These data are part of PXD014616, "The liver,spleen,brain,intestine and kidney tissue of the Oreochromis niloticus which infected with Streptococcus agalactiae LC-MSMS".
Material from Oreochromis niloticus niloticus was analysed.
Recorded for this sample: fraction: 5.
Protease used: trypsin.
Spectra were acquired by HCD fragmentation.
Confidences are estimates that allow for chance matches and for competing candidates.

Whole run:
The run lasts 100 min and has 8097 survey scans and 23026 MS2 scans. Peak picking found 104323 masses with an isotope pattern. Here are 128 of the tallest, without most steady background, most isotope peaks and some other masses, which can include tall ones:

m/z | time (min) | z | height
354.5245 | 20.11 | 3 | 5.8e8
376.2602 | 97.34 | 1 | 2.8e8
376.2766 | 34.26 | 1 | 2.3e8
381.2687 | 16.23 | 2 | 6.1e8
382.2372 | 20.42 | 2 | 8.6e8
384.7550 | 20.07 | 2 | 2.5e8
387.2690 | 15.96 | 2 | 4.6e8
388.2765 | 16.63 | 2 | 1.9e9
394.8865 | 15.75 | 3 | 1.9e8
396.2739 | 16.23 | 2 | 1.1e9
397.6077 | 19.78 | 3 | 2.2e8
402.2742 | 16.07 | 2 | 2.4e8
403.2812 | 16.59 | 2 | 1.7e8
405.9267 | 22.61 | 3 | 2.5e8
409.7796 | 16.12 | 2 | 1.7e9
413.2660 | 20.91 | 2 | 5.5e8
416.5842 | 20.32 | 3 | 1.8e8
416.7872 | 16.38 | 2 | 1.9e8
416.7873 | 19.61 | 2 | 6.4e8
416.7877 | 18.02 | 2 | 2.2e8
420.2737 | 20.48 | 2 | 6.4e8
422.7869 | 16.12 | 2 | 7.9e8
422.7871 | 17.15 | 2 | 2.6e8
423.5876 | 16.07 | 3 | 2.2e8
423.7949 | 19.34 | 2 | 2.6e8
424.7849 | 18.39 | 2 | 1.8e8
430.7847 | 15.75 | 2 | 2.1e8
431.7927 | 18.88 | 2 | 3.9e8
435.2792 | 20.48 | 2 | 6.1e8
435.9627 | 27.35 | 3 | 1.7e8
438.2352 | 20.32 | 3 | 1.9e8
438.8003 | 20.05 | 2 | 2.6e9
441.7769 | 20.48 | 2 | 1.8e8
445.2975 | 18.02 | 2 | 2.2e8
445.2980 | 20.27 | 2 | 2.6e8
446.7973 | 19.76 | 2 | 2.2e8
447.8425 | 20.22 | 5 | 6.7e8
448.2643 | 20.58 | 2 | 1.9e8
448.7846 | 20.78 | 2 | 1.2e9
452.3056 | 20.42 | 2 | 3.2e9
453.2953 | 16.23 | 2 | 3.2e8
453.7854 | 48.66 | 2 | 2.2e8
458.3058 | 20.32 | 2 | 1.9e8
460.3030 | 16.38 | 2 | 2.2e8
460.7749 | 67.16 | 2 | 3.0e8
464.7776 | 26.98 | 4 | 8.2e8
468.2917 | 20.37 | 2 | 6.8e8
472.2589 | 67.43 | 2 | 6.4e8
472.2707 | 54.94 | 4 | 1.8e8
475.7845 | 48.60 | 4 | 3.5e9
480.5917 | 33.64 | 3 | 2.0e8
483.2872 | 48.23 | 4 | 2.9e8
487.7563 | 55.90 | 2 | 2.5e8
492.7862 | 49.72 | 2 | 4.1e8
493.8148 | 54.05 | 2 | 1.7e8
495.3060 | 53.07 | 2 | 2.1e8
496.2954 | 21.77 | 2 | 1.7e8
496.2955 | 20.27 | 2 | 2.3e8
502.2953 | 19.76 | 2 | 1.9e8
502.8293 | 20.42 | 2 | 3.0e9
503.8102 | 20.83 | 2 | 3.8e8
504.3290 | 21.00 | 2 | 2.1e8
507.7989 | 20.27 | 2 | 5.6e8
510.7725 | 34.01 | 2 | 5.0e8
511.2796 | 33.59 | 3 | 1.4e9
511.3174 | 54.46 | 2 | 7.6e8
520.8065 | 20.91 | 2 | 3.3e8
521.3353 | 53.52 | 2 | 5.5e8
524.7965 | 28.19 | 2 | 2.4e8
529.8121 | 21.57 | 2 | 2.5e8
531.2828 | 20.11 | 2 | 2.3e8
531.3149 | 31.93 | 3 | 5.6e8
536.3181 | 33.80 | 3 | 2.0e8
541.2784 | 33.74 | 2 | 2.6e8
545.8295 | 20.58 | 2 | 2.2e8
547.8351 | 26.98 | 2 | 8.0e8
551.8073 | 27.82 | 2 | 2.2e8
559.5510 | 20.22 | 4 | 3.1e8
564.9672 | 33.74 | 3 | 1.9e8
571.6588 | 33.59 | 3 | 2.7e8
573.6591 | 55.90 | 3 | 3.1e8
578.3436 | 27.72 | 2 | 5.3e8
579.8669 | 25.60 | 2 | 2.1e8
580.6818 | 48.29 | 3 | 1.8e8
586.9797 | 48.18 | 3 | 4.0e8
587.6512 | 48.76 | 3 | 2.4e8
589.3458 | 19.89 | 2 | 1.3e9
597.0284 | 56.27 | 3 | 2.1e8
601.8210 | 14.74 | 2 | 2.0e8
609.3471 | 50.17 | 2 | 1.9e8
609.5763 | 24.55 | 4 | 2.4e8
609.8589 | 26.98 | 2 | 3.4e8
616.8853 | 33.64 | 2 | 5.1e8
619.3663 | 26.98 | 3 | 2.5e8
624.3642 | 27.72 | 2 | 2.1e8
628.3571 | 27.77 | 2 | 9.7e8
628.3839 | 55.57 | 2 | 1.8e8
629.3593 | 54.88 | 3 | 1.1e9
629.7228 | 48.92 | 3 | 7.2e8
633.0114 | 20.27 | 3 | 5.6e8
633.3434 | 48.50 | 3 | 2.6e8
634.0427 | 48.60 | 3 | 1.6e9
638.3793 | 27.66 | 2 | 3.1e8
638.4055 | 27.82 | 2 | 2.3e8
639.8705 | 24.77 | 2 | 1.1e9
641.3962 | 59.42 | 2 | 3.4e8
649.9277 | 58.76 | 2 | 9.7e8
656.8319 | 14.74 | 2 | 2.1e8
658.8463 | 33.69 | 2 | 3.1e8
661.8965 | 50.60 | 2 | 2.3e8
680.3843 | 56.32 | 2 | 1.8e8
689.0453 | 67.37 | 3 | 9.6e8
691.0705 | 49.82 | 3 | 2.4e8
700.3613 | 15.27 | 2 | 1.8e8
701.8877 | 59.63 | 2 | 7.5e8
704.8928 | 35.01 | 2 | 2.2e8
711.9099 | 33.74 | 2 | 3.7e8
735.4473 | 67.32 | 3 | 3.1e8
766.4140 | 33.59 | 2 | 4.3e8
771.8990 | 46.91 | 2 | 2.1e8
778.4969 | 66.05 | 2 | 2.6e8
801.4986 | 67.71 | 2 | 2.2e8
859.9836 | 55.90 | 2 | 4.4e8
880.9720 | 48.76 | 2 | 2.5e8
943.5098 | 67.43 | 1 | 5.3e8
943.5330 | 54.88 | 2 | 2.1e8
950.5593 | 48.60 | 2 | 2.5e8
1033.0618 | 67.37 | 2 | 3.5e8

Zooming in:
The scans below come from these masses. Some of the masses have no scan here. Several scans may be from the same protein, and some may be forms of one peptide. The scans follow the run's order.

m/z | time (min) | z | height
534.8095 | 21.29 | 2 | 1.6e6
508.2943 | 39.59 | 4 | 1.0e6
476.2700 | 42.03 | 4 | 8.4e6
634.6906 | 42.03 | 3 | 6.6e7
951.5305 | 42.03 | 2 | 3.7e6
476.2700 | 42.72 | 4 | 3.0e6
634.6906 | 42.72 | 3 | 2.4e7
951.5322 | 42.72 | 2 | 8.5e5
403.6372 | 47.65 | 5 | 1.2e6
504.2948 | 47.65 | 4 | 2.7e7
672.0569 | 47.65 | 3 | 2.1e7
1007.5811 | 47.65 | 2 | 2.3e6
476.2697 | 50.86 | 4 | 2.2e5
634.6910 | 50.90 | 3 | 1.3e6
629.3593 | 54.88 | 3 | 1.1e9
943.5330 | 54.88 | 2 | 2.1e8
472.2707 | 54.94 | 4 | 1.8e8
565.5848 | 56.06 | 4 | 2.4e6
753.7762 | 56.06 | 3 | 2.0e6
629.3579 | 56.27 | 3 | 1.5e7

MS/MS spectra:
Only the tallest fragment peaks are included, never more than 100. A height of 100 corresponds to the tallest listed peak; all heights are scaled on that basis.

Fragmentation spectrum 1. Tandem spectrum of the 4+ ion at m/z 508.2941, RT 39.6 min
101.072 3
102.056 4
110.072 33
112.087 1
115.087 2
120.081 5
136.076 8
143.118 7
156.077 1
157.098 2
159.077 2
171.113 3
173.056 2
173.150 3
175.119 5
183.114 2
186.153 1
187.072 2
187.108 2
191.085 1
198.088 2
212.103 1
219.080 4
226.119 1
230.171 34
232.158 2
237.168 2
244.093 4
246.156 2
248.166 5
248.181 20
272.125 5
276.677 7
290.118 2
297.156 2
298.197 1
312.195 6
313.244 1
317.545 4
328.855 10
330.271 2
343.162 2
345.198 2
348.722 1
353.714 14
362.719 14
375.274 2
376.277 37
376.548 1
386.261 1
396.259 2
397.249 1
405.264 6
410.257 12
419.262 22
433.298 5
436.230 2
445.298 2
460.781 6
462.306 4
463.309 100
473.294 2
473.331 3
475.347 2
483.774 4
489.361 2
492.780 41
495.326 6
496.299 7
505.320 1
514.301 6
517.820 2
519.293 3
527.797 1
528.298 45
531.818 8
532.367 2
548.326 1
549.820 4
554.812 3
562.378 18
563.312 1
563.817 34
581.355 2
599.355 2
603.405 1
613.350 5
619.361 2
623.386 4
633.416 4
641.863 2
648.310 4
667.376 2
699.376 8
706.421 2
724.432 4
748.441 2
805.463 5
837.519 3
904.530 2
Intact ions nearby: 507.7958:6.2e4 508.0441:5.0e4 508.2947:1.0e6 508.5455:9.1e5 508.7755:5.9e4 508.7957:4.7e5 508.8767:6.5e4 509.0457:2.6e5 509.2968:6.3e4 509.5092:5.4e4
Top candidate: [TMT6plex]-KHGATIM[Oxidation]AAVGDAVSK[TMT6plex]
Conf.: 0.60
Runners-up: K[TMT6plex]HGATIM[Oxidation]AAVGDAVSK[TMT6plex] (prob. 0.40)
Peak annotations under the best match: y1 376.277; y2 463.309; y2++ 232.158; y3 562.378; y4 633.416; y5 748.441; y6 805.463; y7 904.530; b2 495.326; b2++ 248.166; b3++ 276.677; b4 623.386; b4++ 312.195; b5 724.432; b5++ 362.719; b6 837.519; b6++ 419.262; b7++ 492.780; b7+++ 328.855; b8++ 528.298; b9++ 563.817; b10++ 613.350; b11++ 641.863; b12++ 699.376; y2-H2O 445.298; b5-H2O 706.421; b5-H2O++ 353.714; b6-H2O++ 410.257; b7-H2O++ 483.774; b8-H2O++ 519.293; b9-H2O++ 554.812; a1 330.271; internal AV-CO 143.118; internal VG 157.098; internal DA-CO 159.077; internal AV 171.113; internal GD 173.056; internal DA 187.072; internal VS 187.108; internal M[Oxidation]A-CO 191.085; internal M[Oxidation]A 219.080; internal GDA 244.093; internal VGD 272.125; internal M[Oxidation]AA 290.118; internal AVGD 343.162; imm(H) 110.072; cleaved tag 230.171

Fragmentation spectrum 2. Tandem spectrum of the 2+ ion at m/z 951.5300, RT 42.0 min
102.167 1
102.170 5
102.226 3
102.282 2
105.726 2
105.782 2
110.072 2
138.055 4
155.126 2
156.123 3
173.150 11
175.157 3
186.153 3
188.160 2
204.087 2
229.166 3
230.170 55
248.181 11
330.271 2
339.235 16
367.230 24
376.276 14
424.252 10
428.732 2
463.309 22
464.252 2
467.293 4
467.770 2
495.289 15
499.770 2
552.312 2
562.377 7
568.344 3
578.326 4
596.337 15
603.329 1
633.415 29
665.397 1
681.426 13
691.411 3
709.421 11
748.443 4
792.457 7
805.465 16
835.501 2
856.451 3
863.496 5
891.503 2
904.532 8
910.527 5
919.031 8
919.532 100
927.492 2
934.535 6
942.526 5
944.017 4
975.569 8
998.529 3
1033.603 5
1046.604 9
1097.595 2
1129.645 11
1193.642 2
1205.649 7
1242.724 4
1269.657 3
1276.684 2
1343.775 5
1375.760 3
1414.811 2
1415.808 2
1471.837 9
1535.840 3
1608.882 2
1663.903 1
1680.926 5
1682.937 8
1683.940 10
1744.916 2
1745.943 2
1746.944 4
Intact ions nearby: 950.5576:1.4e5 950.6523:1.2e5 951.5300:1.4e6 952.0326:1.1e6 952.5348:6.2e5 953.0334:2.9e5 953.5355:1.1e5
Top candidate: [TMT6plex]-HGATIM[Oxidation]AAVGDAVSK[TMT6plex]
Conf.: 0.99
Peak annotations: y1 376.276; y2 463.309; y3 562.377; y4 633.415; y5 748.443; y6 805.465; y7 904.532; y8 975.569; y9 1046.604; y10 1193.642; y14 1535.840; b1 367.230; b2 424.252; b3 495.289; b4 596.337; b5 709.421; b6 856.451; b7 927.492; b7++ 464.252; b8 998.529; b8++ 499.770; b9 1097.595; b11 1269.657; y10-CH4SO 1129.645; y11-CH4SO 1242.724; y12-CH4SO 1343.775; y13-CH4SO 1414.811; y14-CH4SO 1471.837; b4-H2O 578.326; b5-H2O 691.411; b6-CH4SO 792.457; b7-CH4SO 863.496; b8-CH4SO 934.535; b9-CH4SO 1033.603; b11-CH4SO 1205.649; b12-CH4SO 1276.684; b13-CH4SO 1375.760; a1 339.235; a3 467.293; a4 568.344; a5 681.426; parent-CH4SO++ 919.532; parent-H2O++ 942.526; imm(H) 110.072; cleaved tag 230.170; y13-CH4SO 13C 1415.808

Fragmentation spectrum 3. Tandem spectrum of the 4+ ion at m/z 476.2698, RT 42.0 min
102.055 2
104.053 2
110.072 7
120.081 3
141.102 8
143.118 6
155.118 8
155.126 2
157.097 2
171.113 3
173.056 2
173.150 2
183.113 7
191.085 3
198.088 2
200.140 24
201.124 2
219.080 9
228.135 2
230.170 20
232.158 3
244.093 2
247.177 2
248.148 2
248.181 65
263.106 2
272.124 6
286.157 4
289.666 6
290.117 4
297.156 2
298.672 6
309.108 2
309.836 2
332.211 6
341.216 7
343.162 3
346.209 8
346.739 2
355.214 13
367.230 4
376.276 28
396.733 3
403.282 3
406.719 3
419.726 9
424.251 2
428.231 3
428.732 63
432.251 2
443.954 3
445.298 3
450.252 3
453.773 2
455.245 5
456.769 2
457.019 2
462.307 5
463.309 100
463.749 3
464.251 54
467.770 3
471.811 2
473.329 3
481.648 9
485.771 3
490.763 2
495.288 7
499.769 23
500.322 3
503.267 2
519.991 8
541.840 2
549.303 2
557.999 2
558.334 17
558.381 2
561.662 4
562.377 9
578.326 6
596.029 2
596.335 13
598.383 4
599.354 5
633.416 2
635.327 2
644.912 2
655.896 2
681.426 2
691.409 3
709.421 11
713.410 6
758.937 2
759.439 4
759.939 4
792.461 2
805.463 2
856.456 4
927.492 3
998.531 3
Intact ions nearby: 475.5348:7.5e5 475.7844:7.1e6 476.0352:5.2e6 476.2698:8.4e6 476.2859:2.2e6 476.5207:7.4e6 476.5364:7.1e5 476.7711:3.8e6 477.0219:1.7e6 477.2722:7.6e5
The same neutral mass as scan 2, in a different charge state and at about the same time. Shared peaks include scan 2's b7++, b8, b8++, y1, y2, y3, y4 and y6.
Top candidate: [TMT6plex]-HGATIM[Oxidation]AAVGDAVSK[TMT6plex]
Conf.: 0.99
Peak annotations: y1 376.276; y2 463.309; y2++ 232.158; y3 562.377; y4 633.416; y6 805.463; b1 367.230; b2 424.251; b3 495.288; b3++ 248.148; b4 596.335; b4++ 298.672; b5 709.421; b5++ 355.214; b6 856.456; b6++ 428.732; b7 927.492; b7++ 464.251; b8 998.531; b8++ 499.769; b9++ 549.303; b11++ 635.327; y2-H2O 445.298; b4-H2O 578.326; b4-H2O++ 289.666; b5-H2O 691.409; b5-H2O++ 346.209; b6-CH4SO 792.461; b6-H2O++ 419.726; b7-H2O++ 455.245; b8-H2O++ 490.763; a5 681.426; internal AV-CO 143.118; internal VG 157.097; internal AV 171.113; internal GD 173.056; internal M[Oxidation]A-CO 191.085; internal M[Oxidation]A 219.080; internal AVG 228.135; internal GDA 244.093; internal VGD 272.124; internal M[Oxidation]AA 290.117; internal AVGD 343.162; imm(M) 104.053; imm(H) 110.072; cleaved tag 230.170

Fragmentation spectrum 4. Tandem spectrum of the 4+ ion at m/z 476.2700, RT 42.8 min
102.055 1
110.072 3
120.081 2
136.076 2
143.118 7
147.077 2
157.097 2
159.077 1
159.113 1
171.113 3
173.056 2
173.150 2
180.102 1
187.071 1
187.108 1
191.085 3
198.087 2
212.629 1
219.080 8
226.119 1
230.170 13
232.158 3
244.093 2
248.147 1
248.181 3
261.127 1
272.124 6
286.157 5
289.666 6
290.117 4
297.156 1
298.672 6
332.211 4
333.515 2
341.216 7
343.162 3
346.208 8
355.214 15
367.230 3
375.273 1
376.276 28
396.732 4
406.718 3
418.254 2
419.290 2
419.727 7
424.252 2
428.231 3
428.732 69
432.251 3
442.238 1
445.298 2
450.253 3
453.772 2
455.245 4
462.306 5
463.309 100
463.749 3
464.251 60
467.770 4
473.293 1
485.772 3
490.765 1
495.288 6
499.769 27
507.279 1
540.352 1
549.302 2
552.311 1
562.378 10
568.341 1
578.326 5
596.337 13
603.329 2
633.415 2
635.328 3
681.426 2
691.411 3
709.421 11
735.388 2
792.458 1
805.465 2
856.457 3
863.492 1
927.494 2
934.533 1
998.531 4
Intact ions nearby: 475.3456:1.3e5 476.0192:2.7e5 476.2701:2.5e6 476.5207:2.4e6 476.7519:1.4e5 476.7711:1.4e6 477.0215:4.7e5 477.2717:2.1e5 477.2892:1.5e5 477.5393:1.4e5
The same precursor as scan 3. Shared peaks include that scan's b9++, b11++, y1, y2, y2++, y3, y4 and y6.
Top candidate: [TMT6plex]-HGATIM[Oxidation]AAVGDAVSK[TMT6plex]
Conf.: 0.99
Peak annotations: y1 376.276; y2 463.309; y2++ 232.158; y3 562.378; y4 633.415; y6 805.465; b1 367.230; b2 424.252; b2++ 212.629; b3 495.288; b3++ 248.147; b4 596.337; b4++ 298.672; b5 709.421; b5++ 355.214; b6 856.457; b6++ 428.732; b7 927.494; b7++ 464.251; b8 998.531; b8++ 499.769; b9++ 549.302; b11++ 635.328; y2-H2O 445.298; b4-H2O 578.326; b4-H2O++ 289.666; b5-H2O 691.411; b5-H2O++ 346.208; b6-CH4SO 792.458; b6-H2O++ 419.727; b7-CH4SO 863.492; b7-H2O++ 455.245; b8-CH4SO 934.533; b8-H2O++ 490.765; a4 568.341; a5 681.426; internal AV-CO 143.118; internal VG 157.097; internal DA-CO 159.077; internal VS-CO 159.113; internal AV 171.113; internal GD 173.056; internal DA 187.071; internal VS 187.108; internal M[Oxidation]A-CO 191.085; internal M[Oxidation]A 219.080; internal GDA 244.093; internal IM[Oxidation] 261.127; internal VGD 272.124; internal M[Oxidation]AA 290.117; internal AVGD 343.162; imm(H) 110.072; cleaved tag 230.170

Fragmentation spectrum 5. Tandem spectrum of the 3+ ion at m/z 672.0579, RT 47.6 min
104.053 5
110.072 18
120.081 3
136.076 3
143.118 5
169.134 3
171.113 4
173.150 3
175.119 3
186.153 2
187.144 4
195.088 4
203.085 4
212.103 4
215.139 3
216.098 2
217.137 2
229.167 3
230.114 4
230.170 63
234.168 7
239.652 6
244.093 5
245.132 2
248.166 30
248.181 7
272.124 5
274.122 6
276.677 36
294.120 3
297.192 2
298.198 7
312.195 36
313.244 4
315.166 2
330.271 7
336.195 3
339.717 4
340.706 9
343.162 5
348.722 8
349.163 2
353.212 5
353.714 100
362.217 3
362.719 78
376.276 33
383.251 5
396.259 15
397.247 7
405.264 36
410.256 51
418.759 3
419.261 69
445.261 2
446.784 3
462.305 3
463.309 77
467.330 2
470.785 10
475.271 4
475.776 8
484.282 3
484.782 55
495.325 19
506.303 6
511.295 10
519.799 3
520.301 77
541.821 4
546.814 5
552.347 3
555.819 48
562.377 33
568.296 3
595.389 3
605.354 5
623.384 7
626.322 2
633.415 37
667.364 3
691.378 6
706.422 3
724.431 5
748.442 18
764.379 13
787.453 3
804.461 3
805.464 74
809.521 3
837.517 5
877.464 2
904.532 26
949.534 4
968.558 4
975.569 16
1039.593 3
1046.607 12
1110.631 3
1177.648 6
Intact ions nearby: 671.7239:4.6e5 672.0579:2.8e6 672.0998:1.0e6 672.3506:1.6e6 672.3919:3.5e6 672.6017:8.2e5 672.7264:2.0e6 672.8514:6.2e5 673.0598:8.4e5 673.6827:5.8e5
Against scan 4, the neutral mass is about 112.10 Da heavier. The peaks in common include scan 4's y1, y2, y3, y4 and y6. Shifted by that mass, divided by the ion's charge: that scan's b6 to 968.558 (b7 here), b6++ to 484.782 (b7++ here), b7 to 1039.593 (b8 here), b7++ to 520.301 (b8++ here), b8 to 1110.631 (b9 here).
Top candidate: [TMT6plex]-KHGATIMAAVGDAVSK[TMT6plex]
Conf.: 0.95
Peak annotations: y1 376.276; y2 463.309; y3 562.377; y4 633.415; y5 748.442; y6 805.464; y7 904.532; y8 975.569; y9 1046.607; y10 1177.648; b2 495.325; b2++ 248.166; b3 552.347; b3++ 276.677; b4 623.384; b4++ 312.195; b5 724.431; b5++ 362.719; b6 837.517; b6++ 419.261; b7 968.558; b7++ 484.782; b8 1039.593; b8++ 520.301; b9 1110.631; b9++ 555.819; b10++ 605.354; b12++ 691.378; y6-H2O 787.453; b2-NH3++ 239.652; b5-H2O 706.422; b5-H2O++ 353.714; b6-H2O++ 410.256; b7-H2O++ 475.776; b8-H2O++ 511.295; b9-H2O++ 546.814; a1 330.271; a2 467.330; a4 595.389; a6 809.521; internal AV-CO 143.118; internal AV 171.113; internal TI-CO 187.144; internal HG 195.088; internal MA 203.085; internal GAT-H2O 212.103; internal TI 215.139; internal IM-CO 217.137; internal GAT 230.114; internal GDA 244.093; internal IM 245.132; internal VGD 272.124; internal MAA 274.122; internal AVGD 343.162; imm(M) 104.053; imm(H) 110.072; cleaved tag 230.170

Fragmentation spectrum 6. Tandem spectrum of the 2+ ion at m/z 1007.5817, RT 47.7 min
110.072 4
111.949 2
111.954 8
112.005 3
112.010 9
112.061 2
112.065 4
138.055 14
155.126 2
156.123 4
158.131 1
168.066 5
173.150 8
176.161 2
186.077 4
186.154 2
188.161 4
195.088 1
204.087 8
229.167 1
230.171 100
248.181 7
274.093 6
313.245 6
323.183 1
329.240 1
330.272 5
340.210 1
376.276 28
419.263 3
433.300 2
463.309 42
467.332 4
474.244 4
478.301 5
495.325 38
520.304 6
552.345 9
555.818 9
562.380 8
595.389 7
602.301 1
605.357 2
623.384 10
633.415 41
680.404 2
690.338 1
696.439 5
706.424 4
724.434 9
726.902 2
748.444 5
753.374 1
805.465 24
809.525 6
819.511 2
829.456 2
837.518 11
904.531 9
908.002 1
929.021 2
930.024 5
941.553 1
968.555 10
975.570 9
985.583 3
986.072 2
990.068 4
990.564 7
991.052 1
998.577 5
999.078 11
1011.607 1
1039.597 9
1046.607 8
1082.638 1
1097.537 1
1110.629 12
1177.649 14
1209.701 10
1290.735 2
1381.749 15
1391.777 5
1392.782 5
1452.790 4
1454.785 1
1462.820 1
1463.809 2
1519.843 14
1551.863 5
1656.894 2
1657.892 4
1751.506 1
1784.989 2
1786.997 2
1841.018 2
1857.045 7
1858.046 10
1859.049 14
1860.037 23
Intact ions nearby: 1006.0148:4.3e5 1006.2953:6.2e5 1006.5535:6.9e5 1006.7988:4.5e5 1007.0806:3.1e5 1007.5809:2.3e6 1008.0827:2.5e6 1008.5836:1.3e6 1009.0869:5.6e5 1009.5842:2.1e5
Same neutral mass as scan 5, in a different charge state and at about the same time. A modification may sit on another residue here, which would move the fragments between the two sites. Shared peaks include scan 5's y3, y4, y5, y6, y7, y8, y9 and y10.
Top candidate: K[TMT6plex]HGATIMAAVGDAVSK[TMT6plex]
Conf.: 0.99
Peak annotations: y1 376.276; y2 463.309; y3 562.380; y4 633.415; y5 748.444; y6 805.465; y7 904.531; y8 975.570; y9 1046.607; y10 1177.649; y11 1290.735; y12 1391.777; y13 1462.820; y14 1519.843; y15 1656.894; b2 495.325; b3 552.345; b4 623.384; b5 724.434; b6 837.518; b7 968.555; b8 1039.597; b8++ 520.304; b9 1110.629; b9++ 555.818; b10 1209.701; b10++ 605.357; b12 1381.749; b13 1452.790; b13++ 726.902; b14 1551.863; b2-NH3 478.301; b5-H2O 706.424; b6-H2O 819.511; a1 330.272; a2 467.332; a4 595.389; a5 696.439; a6 809.525; a8 1011.607; a9 1082.638; parent-H2O++ 998.577; parent-NH3++ 999.078; internal HG 195.088; imm(H) 110.072; cleaved tag 230.171; y12 13C 1392.782

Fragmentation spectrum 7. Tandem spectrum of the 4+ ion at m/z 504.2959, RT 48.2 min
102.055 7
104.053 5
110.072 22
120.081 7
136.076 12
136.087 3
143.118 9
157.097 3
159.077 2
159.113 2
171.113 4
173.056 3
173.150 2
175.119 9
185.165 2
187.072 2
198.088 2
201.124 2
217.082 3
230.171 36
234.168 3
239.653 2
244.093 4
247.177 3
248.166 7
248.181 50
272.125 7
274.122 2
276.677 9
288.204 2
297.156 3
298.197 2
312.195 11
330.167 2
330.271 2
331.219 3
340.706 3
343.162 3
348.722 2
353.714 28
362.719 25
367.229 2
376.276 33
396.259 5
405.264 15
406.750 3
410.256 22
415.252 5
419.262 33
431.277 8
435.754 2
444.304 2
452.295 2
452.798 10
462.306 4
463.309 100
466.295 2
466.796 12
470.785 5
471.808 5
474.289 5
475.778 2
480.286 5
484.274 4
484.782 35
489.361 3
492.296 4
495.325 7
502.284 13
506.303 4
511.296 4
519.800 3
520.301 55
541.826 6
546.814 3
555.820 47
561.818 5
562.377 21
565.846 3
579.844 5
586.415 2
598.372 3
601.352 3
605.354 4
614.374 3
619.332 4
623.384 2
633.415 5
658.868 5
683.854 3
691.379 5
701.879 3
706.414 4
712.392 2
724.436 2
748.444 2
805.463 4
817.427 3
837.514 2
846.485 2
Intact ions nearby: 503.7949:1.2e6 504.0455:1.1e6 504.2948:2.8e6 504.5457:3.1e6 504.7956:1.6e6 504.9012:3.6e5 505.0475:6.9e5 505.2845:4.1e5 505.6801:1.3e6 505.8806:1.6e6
Same neutral mass as scan 5, in a different charge state. The peaks in common include scan 5's b10++, b12++, y1, y2, y3, y4, y5 and y6.
Top candidate: [TMT6plex]-KHGATIMAAVGDAVSK[TMT6plex]
Conf.: 0.80
Runners-up: K[TMT6plex]HGATIMAAVGDAVSK[TMT6plex] (prob. 0.20)
Peak annotations under the best match: y1 376.276; y2 463.309; y3 562.377; y4 633.415; y5 748.444; y6 805.463; b2 495.325; b2++ 248.166; b3++ 276.677; b4 623.384; b4++ 312.195; b5 724.436; b5++ 362.719; b6 837.514; b6++ 419.262; b7++ 484.782; b8++ 520.301; b9++ 555.820; b10++ 605.354; b12++ 691.379; b2-NH3++ 239.653; b5-H2O 706.414; b5-H2O++ 353.714; b6-H2O++ 410.256; b7-H2O++ 475.778; b8-H2O++ 511.296; b9-H2O++ 546.814; a1 330.271; internal AV-CO 143.118; internal VG 157.097; internal DA-CO 159.077; internal AV 171.113; internal GD 173.056; internal DA 187.072; internal GDA 244.093; internal VGD 272.125; internal MAA 274.122; internal AVGD 343.162; imm(M) 104.053; imm(H) 110.072; cleaved tag 230.171

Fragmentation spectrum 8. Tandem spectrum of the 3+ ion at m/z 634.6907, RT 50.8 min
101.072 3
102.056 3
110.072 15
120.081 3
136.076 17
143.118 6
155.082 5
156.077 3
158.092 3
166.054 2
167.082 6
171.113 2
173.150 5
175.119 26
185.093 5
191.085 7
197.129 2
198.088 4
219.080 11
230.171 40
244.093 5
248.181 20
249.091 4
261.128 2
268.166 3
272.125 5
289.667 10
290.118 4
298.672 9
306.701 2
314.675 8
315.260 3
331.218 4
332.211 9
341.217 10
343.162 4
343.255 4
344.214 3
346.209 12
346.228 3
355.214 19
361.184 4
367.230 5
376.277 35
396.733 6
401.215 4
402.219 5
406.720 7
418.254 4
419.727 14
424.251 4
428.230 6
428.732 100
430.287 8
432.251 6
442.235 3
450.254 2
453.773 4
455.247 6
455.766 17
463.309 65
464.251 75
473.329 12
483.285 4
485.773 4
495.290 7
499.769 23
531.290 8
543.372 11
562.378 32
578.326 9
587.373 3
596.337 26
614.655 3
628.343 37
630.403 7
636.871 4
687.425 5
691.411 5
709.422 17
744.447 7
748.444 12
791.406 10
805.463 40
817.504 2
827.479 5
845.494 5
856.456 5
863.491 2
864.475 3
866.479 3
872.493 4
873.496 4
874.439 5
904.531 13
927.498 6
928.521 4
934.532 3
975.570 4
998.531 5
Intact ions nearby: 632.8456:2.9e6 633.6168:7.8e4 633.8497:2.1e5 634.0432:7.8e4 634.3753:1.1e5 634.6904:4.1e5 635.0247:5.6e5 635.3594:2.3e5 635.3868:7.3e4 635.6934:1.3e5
The same neutral mass as scan 3, in a different charge state, but 9 min later. Shared peaks include scan 3's b7, b7++, b8, b8++, y1, y2, y3 and y6.
Top candidate: [TMT6plex]-HGATIM[Oxidation]AAVGDAVSK[TMT6plex]
Conf.: 0.99
Peak annotations: y1 376.277; y2 463.309; y3 562.378; y5 748.444; y6 805.463; y7 904.531; y8 975.570; b1 367.230; b2 424.251; b3 495.290; b4 596.337; b4++ 298.672; b5 709.422; b5++ 355.214; b6 856.456; b6++ 428.732; b7 927.498; b7++ 464.251; b8 998.531; b8++ 499.769; b4-H2O 578.326; b4-H2O++ 289.667; b5-H2O 691.411; b5-H2O++ 346.209; b6-H2O++ 419.727; b7-CH4SO 863.491; b7-H2O++ 455.247; b8-CH4SO 934.532; internal AV-CO 143.118; internal AV 171.113; internal M[Oxidation]A-CO 191.085; internal M[Oxidation]A 219.080; internal GDA 244.093; internal IM[Oxidation] 261.128; internal VGD 272.125; internal M[Oxidation]AA 290.118; internal AVGD 343.162; imm(H) 110.072; cleaved tag 230.171

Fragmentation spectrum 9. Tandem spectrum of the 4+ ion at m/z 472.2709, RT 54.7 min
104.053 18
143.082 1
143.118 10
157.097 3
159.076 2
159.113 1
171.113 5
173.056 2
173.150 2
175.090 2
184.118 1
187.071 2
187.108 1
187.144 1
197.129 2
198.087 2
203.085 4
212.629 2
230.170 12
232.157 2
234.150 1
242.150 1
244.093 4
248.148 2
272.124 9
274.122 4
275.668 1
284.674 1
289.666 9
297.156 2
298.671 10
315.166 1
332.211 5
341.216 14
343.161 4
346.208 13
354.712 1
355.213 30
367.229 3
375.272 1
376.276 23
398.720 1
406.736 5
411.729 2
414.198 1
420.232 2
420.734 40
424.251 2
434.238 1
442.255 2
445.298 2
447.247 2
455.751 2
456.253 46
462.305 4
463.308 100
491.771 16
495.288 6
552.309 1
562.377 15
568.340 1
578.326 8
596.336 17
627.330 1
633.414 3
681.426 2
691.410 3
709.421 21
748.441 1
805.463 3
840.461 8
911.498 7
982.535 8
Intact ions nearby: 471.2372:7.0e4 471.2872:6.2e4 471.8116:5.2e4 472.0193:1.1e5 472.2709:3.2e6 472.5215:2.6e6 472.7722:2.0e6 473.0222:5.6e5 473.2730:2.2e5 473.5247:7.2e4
Compared with scan 2, this peptide measures about 15.99 Da lighter. Shared peaks include that scan's b4, b5, y1, y2, y3, y4, y5 and y6. Shifted by that mass, divided by the ion's charge: scan 2's b6 to 840.461, b7 to 911.498, b7++ to 456.253, b8 to 982.535, b8++ to 491.771.
Top candidate: [TMT6plex]-HGATIMAAVGDAVSK[TMT6plex]
Conf.: 0.99
Peak annotations: y1 376.276; y2 463.308; y2++ 232.157; y3 562.377; y4 633.414; y5 748.441; y6 805.463; b1 367.229; b1++ 184.118; b2 424.251; b2++ 212.629; b3 495.288; b3++ 248.148; b4 596.336; b4++ 298.671; b5 709.421; b5++ 355.213; b6 840.461; b6++ 420.734; b7 911.498; b7++ 456.253; b8 982.535; b8++ 491.771; b11++ 627.330; y2-H2O 445.298; b4-H2O 578.326; b4-H2O++ 289.666; b5-H2O 691.410; b5-H2O++ 346.208; b6-H2O++ 411.729; b7-H2O++ 447.247; a4 568.340; a5 681.426; internal AA 143.082; internal AV-CO 143.118; internal VG 157.097; internal DA-CO 159.076; internal VS-CO 159.113; internal AV 171.113; internal GD 173.056; internal MA-CO 175.090; internal DA 187.071; internal VS 187.108; internal MA 203.085; internal AAV 242.150; internal GDA 244.093; internal VGD 272.124; internal MAA 274.122; internal AVGD 343.161; imm(M) 104.053; cleaved tag 230.170

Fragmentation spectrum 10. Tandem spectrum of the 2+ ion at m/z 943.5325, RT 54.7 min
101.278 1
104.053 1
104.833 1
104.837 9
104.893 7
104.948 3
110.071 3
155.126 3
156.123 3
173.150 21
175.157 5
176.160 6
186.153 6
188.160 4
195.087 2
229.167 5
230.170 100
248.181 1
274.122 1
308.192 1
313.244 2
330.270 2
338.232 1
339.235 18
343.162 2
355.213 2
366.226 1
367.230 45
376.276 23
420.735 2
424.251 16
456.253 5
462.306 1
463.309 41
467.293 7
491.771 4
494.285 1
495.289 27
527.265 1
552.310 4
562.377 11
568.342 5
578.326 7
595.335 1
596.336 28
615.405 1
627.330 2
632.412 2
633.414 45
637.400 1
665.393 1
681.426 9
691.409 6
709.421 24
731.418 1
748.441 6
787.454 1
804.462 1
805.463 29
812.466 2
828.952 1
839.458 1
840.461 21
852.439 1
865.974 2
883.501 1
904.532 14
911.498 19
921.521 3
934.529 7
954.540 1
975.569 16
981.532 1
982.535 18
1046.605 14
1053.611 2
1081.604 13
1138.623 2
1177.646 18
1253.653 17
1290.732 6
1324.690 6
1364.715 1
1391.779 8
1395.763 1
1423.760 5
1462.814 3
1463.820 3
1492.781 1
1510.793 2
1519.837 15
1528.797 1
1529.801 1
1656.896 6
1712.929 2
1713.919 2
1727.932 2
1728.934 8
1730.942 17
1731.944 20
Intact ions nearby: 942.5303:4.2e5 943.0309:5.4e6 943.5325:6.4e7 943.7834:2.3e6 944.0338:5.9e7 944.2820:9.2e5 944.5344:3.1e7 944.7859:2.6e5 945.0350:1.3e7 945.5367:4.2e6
The same neutral mass as scan 9, in a different charge state and at about the same time. Recurring here: scan 9's b8++, b11++, y1, y2, y3, y4, y5 and y6.
Top candidate: [TMT6plex]-HGATIMAAVGDAVSK[TMT6plex]
Conf.: 0.99
Peak annotations: y1 376.276; y2 463.309; y3 562.377; y4 633.414; y5 748.441; y6 805.463; y7 904.532; y8 975.569; y9 1046.605; y10 1177.646; y11 1290.732; y12 1391.779; y13 1462.814; y14 1519.837; b1 367.230; b2 424.251; b3 495.289; b4 596.336; b5 709.421; b6 840.461; b7 911.498; b7++ 456.253; b8 982.535; b8++ 491.771; b9 1081.604; b10 1138.623; b11 1253.653; b11++ 627.330; b12 1324.690; b13 1423.760; b14 1510.793; y4-H2O 615.405; y5-NH3 731.418; y6-H2O 787.454; b4-H2O 578.326; b5-H2O 691.409; b14-H2O 1492.781; a1 339.235; a3 467.293; a4 568.342; a5 681.426; a6 812.466; a7 883.501; a8 954.540; a9 1053.611; a13 1395.763; parent-H2O++ 934.529; internal MAA 274.122; internal AVGD 343.162; imm(M) 104.053; imm(H) 110.071; cleaved tag 230.170; y13 13C 1463.820

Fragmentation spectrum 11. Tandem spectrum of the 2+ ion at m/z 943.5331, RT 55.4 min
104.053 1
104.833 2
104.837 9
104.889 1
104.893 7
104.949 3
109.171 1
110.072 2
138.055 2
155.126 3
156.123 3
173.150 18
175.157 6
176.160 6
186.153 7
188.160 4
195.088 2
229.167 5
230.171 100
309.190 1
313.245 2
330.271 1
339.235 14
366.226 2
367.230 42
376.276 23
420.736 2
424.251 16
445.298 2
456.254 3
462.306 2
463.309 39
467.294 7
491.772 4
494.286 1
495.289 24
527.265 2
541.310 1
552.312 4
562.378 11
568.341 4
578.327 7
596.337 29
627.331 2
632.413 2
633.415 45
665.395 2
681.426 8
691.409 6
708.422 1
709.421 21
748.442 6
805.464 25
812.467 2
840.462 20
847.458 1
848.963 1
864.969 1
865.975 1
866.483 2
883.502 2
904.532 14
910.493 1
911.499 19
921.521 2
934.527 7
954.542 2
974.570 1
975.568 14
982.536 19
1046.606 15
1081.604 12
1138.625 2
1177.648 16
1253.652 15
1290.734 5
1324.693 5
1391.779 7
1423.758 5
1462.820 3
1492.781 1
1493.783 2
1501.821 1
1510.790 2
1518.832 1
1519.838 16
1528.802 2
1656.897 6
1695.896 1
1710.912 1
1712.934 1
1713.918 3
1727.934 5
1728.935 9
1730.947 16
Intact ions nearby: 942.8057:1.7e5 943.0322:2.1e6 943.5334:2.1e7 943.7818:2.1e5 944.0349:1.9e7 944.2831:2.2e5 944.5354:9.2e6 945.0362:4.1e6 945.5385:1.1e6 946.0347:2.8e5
The same precursor as scan 10. Recurring here: scan 10's y7, y8, y9, y10, y11, y12, y13 and y14.
Top candidate: [TMT6plex]-HGATIMAAVGDAVSK[TMT6plex]
Conf.: 0.99
Peak annotations: y1 376.276; y2 463.309; y3 562.378; y4 633.415; y5 748.442; y6 805.464; y7 904.532; y8 975.568; y9 1046.606; y10 1177.648; y11 1290.734; y12 1391.779; y13 1462.820; y14 1519.838; b1 367.230; b2 424.251; b3 495.289; b4 596.337; b5 709.421; b6 840.462; b7 911.499; b7++ 456.254; b8 982.536; b8++ 491.772; b9 1081.604; b9++ 541.310; b10 1138.625; b11 1253.652; b11++ 627.331; b12 1324.693; b13 1423.758; b14 1510.790; y2-H2O 445.298; y14-H2O 1501.821; b4-H2O 578.327; b5-H2O 691.409; b14-H2O 1492.781; a1 339.235; a3 467.294; a4 568.341; a5 681.426; a6 812.467; a7 883.502; a8 954.542; parent-H2O++ 934.527; imm(M) 104.053; imm(H) 110.072; cleaved tag 230.171; b14-H2O 13C 1493.783

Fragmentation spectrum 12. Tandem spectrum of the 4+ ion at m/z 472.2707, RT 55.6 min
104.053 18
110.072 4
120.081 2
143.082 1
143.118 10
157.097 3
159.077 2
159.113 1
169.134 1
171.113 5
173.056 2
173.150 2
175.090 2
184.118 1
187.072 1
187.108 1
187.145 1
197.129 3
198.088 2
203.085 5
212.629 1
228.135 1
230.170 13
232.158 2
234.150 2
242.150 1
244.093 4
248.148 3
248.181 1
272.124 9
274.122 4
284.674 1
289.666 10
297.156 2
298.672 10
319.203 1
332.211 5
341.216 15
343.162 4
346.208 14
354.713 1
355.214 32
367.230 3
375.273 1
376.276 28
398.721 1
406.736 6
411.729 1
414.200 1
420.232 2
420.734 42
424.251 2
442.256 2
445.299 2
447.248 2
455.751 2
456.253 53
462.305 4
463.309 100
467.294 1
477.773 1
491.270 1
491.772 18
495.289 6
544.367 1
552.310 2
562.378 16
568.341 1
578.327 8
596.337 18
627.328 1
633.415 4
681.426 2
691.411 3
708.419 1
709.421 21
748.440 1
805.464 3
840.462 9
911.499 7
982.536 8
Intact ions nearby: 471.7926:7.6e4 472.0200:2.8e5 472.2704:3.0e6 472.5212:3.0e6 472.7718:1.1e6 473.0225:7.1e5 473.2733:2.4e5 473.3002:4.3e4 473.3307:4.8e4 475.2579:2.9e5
The same precursor as scan 9. Shared peaks include that scan's b11++, y1, y2, y2++, y3, y4, y5 and y6.
Top candidate: [TMT6plex]-HGATIMAAVGDAVSK[TMT6plex]
Conf.: 0.99
Peak annotations: y1 376.276; y2 463.309; y2++ 232.158; y3 562.378; y4 633.415; y5 748.440; y6 805.464; b1 367.230; b1++ 184.118; b2 424.251; b2++ 212.629; b3 495.289; b3++ 248.148; b4 596.337; b4++ 298.672; b5 709.421; b5++ 355.214; b6 840.462; b6++ 420.734; b7 911.499; b7++ 456.253; b8 982.536; b8++ 491.772; b11++ 627.328; y2-H2O 445.299; y3-H2O 544.367; b4-H2O 578.327; b4-H2O++ 289.666; b5-H2O 691.411; b5-H2O++ 346.208; b6-H2O++ 411.729; b7-H2O++ 447.248; a3 467.294; a4 568.341; a5 681.426; internal AA 143.082; internal AV-CO 143.118; internal VG 157.097; internal DA-CO 159.077; internal VS-CO 159.113; internal AV 171.113; internal GD 173.056; internal MA-CO 175.090; internal DA 187.072; internal VS 187.108; internal MA 203.085; internal AVG 228.135; internal AAV 242.150; internal GDA 244.093; internal VGD 272.124; internal MAA 274.122; internal AVGD 343.162; imm(M) 104.053; imm(H) 110.072; cleaved tag 230.170

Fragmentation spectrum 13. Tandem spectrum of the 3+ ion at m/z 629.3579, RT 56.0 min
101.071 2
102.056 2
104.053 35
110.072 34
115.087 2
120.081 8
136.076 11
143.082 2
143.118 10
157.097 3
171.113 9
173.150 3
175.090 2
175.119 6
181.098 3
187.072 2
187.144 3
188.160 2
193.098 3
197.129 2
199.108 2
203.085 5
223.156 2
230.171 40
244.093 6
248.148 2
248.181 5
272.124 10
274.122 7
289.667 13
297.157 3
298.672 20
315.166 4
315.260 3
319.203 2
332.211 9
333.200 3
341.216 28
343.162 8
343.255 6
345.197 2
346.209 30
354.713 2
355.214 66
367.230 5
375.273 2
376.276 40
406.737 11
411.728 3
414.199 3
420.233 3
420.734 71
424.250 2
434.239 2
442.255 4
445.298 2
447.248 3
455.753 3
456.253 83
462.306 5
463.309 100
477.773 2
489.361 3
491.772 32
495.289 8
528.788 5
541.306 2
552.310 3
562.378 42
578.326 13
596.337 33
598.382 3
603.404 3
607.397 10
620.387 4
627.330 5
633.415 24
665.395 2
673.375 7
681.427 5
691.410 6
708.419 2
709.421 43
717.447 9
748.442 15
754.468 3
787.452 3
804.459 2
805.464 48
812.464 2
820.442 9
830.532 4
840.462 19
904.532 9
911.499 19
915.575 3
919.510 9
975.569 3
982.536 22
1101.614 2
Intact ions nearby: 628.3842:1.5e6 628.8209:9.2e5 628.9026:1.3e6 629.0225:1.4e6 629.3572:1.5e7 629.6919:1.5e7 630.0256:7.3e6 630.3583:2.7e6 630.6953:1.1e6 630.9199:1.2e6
Same neutral mass as scan 11, in a different charge state. The peaks in common include scan 11's y1, y2, y3, y4, y5, y6, y7 and y8.
Top candidate: [TMT6plex]-HGATIMAAVGDAVSK[TMT6plex]
Conf.: 0.99
Peak annotations: y1 376.276; y2 463.309; y3 562.378; y4 633.415; y5 748.442; y6 805.464; y7 904.532; y8 975.569; b1 367.230; b2 424.250; b3 495.289; b3++ 248.148; b4 596.337; b4++ 298.672; b5 709.421; b5++ 355.214; b6 840.462; b6++ 420.734; b7 911.499; b7++ 456.253; b8 982.536; b8++ 491.772; b9++ 541.306; b11++ 627.330; y2-H2O 445.298; y2-H2O++ 223.156; y6-H2O 787.452; b4-H2O 578.326; b4-H2O++ 289.667; b5-H2O 691.410; b5-H2O++ 346.209; b6-H2O++ 411.728; b7-H2O++ 447.248; a5 681.427; a6 812.464; internal AA-CO 115.087; internal AA 143.082; internal AV-CO 143.118; internal VG 157.097; internal AV 171.113; internal MA-CO 175.090; internal DA 187.072; internal MA 203.085; internal GDA 244.093; internal VGD 272.124; internal MAA 274.122; internal AVGD 343.162; imm(M) 104.053; imm(H) 110.072; cleaved tag 230.171

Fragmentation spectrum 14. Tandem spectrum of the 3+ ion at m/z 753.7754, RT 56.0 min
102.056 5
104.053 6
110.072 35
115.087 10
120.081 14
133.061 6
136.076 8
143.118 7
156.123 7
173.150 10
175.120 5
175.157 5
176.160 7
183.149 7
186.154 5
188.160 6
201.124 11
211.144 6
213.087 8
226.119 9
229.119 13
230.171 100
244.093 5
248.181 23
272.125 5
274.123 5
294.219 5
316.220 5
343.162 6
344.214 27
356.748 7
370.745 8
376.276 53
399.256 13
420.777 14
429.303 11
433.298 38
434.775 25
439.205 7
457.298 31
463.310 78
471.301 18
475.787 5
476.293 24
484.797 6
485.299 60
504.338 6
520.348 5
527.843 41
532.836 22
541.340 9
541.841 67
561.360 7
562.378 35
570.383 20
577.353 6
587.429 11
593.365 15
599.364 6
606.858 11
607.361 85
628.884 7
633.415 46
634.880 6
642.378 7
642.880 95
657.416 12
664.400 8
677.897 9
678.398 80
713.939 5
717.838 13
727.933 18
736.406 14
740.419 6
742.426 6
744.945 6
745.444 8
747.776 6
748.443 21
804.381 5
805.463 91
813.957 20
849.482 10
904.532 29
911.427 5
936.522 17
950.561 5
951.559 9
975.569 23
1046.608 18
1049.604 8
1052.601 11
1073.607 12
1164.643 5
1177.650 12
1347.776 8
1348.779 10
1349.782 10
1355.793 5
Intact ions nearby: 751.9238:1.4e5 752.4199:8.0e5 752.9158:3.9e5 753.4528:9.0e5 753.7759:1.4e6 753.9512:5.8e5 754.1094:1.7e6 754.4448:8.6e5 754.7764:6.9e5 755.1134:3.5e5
Against scan 5, this peptide measures about 245.15 Da heavier. Recurring here: that scan's y3, y4, y5, y6, y7, y8, y9 and y10. Shifted by that mass, divided by the ion's charge: that scan's b2++ to 370.745, b3++ to 399.256, b4++ to 434.775, b5++ to 485.299, b6++ to 541.841.
Top candidate: [TMT6plex]-K[TMT6plex]H[Oxidation]GATIMAAVGDAVSK[TMT6plex]
Conf.: 0.99
Peak annotations: y1 376.276; y2 463.310; y3 562.378; y4 633.415; y5 748.443; y6 805.463; y7 904.532; y8 975.569; y9 1046.608; y10 1177.650; b1 587.429; b1++ 294.219; b2++ 370.745; b3++ 399.256; b4++ 434.775; b5++ 485.299; b6++ 541.841; b7++ 607.361; b8++ 642.880; b9 1355.793; b9++ 678.398; b10++ 727.933; b12++ 813.957; b13++ 849.482; b5-H2O++ 476.293; b6-H2O++ 532.836; parent-H2O+++ 747.776; internal GDA 244.093; internal VGD 272.125; internal MAA 274.123; internal AVGD 343.162; imm(M) 104.053; imm(H) 110.072; cleaved tag 230.171

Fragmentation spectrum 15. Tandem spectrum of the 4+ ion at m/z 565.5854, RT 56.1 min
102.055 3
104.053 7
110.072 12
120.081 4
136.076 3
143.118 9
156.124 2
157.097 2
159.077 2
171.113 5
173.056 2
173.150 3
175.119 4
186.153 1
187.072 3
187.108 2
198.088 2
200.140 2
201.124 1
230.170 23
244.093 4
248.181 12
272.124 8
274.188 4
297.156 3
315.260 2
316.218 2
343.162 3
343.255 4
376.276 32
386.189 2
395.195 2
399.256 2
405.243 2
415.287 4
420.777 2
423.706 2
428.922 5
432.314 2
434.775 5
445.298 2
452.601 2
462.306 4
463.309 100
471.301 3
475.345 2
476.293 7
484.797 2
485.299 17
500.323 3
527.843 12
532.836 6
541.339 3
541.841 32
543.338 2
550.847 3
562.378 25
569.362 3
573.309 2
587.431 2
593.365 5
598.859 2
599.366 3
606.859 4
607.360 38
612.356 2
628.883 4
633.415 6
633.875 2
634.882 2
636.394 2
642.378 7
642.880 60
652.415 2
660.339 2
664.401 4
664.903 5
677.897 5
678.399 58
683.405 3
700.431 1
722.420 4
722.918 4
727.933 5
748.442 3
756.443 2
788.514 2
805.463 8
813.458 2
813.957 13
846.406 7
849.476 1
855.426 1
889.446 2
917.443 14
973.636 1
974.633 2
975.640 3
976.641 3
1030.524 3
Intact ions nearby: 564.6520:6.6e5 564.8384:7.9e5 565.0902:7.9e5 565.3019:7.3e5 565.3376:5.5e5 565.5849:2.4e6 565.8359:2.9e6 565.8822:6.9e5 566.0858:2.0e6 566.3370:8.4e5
Same neutral mass as scan 14, in a different charge state and at about the same time. Shared peaks include scan 14's b12++, b13++, y1, y2, y3, y4, y5 and y6.
Top candidate: [TMT6plex]-K[TMT6plex]H[Oxidation]GATIMAAVGDAVSK[TMT6plex]
Conf.: 0.99
Peak annotations: y1 376.276; y2 463.309; y3 562.378; y4 633.415; y5 748.442; y6 805.463; b1 587.431; b3++ 399.256; b4++ 434.775; b5++ 485.299; b6++ 541.841; b7++ 607.360; b7+++ 405.243; b8++ 642.880; b8+++ 428.922; b9++ 678.399; b9+++ 452.601; b10++ 727.933; b11++ 756.443; b12++ 813.957; b13++ 849.476; y2-H2O 445.298; b5-H2O++ 476.293; b6-H2O++ 532.836; b8-H2O++ 633.875; internal AV-CO 143.118; internal VG 157.097; internal DA-CO 159.077; internal AV 171.113; internal GD 173.056; internal DA 187.072; internal VS 187.108; internal GDA 244.093; internal VGD 272.124; internal AVGD 343.162; imm(M) 104.053; imm(H) 110.072; cleaved tag 230.170

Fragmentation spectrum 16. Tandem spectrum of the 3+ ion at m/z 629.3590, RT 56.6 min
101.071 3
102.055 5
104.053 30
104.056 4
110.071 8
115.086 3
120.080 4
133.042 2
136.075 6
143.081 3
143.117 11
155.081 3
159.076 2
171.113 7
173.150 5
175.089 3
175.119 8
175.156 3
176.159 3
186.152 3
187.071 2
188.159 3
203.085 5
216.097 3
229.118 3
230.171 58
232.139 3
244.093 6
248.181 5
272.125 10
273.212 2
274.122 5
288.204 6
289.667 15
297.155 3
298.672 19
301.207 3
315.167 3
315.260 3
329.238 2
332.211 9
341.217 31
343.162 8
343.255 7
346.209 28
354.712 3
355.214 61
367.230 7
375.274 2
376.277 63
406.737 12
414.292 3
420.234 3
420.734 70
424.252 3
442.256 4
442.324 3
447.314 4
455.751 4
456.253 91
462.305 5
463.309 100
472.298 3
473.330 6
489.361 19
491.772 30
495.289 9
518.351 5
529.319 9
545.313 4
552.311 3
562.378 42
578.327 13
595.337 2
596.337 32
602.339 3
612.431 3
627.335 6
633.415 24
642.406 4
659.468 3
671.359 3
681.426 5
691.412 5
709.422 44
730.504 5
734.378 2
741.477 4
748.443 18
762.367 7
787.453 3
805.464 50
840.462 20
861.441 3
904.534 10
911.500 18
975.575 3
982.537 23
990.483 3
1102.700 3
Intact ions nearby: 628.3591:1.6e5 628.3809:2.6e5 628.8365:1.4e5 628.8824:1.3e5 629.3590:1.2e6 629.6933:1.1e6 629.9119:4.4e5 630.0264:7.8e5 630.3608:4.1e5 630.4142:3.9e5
The same neutral mass as scan 9, in a different charge state, but 2 min later. Recurring here: scan 9's b8++, b11++, y1, y2, y3, y4, y5 and y6.
Top candidate: [TMT6plex]-HGATIMAAVGDAVSK[TMT6plex]
Conf.: 0.99
Peak annotations: y1 376.277; y2 463.309; y3 562.378; y4 633.415; y5 748.443; y6 805.464; y7 904.534; y8 975.575; b1 367.230; b2 424.252; b3 495.289; b4 596.337; b4++ 298.672; b5 709.422; b5++ 355.214; b6 840.462; b6++ 420.734; b7 911.500; b7++ 456.253; b8 982.537; b8++ 491.772; b11++ 627.335; y6-H2O 787.453; b4-H2O 578.327; b4-H2O++ 289.667; b5-H2O 691.412; b5-H2O++ 346.209; a5 681.426; internal AA-CO 115.086; internal AA 143.081; internal AV-CO 143.117; internal DA-CO 159.076; internal AV 171.113; internal MA-CO 175.089; internal DA 187.071; internal MA 203.085; internal GDA 244.093; internal VGD 272.125; internal MAA 274.122; internal AVGD 343.162; imm(M) 104.053; imm(H) 110.071; cleaved tag 230.171
Looks chimeric with: [TMT6plex]-ALDLVAAK[TMT6plex], 2+, precursor 629.91. Ions: b2 414.292; y2 447.314; y3 518.351; b3 529.319; b4 642.406; y5 730.504; b5 741.477

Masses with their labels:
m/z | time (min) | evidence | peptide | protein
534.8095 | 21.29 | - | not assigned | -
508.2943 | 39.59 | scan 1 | [TMT6plex]-KHGATIM[Oxidation]AAVGDAVSK[TMT6plex] (site uncertain) | Hemoglobin subunit alpha-B (A0A669CMU2) (or a close relative)
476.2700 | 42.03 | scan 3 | [TMT6plex]-HGATIM[Oxidation]AAVGDAVSK[TMT6plex] | Hemoglobin subunit alpha-B (A0A669CMU2) (or a close relative)
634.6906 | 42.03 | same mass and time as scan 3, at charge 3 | [TMT6plex]-HGATIM[Oxidation]AAVGDAVSK[TMT6plex] | Hemoglobin subunit alpha-B (A0A669CMU2) (or a close relative)
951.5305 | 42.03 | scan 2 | [TMT6plex]-HGATIM[Oxidation]AAVGDAVSK[TMT6plex] | Hemoglobin subunit alpha-B (A0A669CMU2) (or a close relative)
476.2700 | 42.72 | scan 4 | [TMT6plex]-HGATIM[Oxidation]AAVGDAVSK[TMT6plex] | Hemoglobin subunit alpha-B (A0A669CMU2) (or a close relative)
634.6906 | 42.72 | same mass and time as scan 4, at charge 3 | [TMT6plex]-HGATIM[Oxidation]AAVGDAVSK[TMT6plex] | Hemoglobin subunit alpha-B (A0A669CMU2) (or a close relative)
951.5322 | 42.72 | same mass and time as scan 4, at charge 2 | [TMT6plex]-HGATIM[Oxidation]AAVGDAVSK[TMT6plex] | Hemoglobin subunit alpha-B (A0A669CMU2) (or a close relative)
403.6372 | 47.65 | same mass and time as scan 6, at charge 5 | K[TMT6plex]HGATIMAAVGDAVSK[TMT6plex] | Hemoglobin subunit alpha-B (A0A669CMU2) (or a close relative)
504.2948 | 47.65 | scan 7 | [TMT6plex]-KHGATIMAAVGDAVSK[TMT6plex] (site uncertain) | Hemoglobin subunit alpha-B (A0A669CMU2) (or a close relative)
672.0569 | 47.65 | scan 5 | [TMT6plex]-KHGATIMAAVGDAVSK[TMT6plex] | Hemoglobin subunit alpha-B (A0A669CMU2) (or a close relative)
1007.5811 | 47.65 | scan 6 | K[TMT6plex]HGATIMAAVGDAVSK[TMT6plex] | Hemoglobin subunit alpha-B (A0A669CMU2) (or a close relative)
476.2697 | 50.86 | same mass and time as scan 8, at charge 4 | [TMT6plex]-HGATIM[Oxidation]AAVGDAVSK[TMT6plex] | Hemoglobin subunit alpha-B (A0A669CMU2) (or a close relative)
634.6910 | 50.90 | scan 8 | [TMT6plex]-HGATIM[Oxidation]AAVGDAVSK[TMT6plex] | Hemoglobin subunit alpha-B (A0A669CMU2) (or a close relative)
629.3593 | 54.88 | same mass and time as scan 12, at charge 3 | [TMT6plex]-HGATIMAAVGDAVSK[TMT6plex] | Hemoglobin subunit alpha-B (A0A669CMU2) (or a close relative)
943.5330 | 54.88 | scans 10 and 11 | [TMT6plex]-HGATIMAAVGDAVSK[TMT6plex] | Hemoglobin subunit alpha-B (A0A669CMU2) (or a close relative)
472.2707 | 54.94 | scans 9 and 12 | [TMT6plex]-HGATIMAAVGDAVSK[TMT6plex] | Hemoglobin subunit alpha-B (A0A669CMU2) (or a close relative)
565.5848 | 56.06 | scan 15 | [TMT6plex]-K[TMT6plex]H[Oxidation]GATIMAAVGDAVSK[TMT6plex] | Hemoglobin subunit alpha-B (A0A669CMU2) (or a close relative)
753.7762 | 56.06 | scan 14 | [TMT6plex]-K[TMT6plex]H[Oxidation]GATIMAAVGDAVSK[TMT6plex] | Hemoglobin subunit alpha-B (A0A669CMU2) (or a close relative)
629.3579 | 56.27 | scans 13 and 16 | [TMT6plex]-HGATIMAAVGDAVSK[TMT6plex] | Hemoglobin subunit alpha-B (A0A669CMU2) (or a close relative)

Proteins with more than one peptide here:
- Scans 1, 2, 3, 4, 5, 6, 7, 8, 9, 10, 11, 12, 13, 14, 15 and 16: 2 peptides of Hemoglobin subunit alpha-B (LOC109201896, A0A669CMU2). These scans cover residues 93-108 of its 269 residues.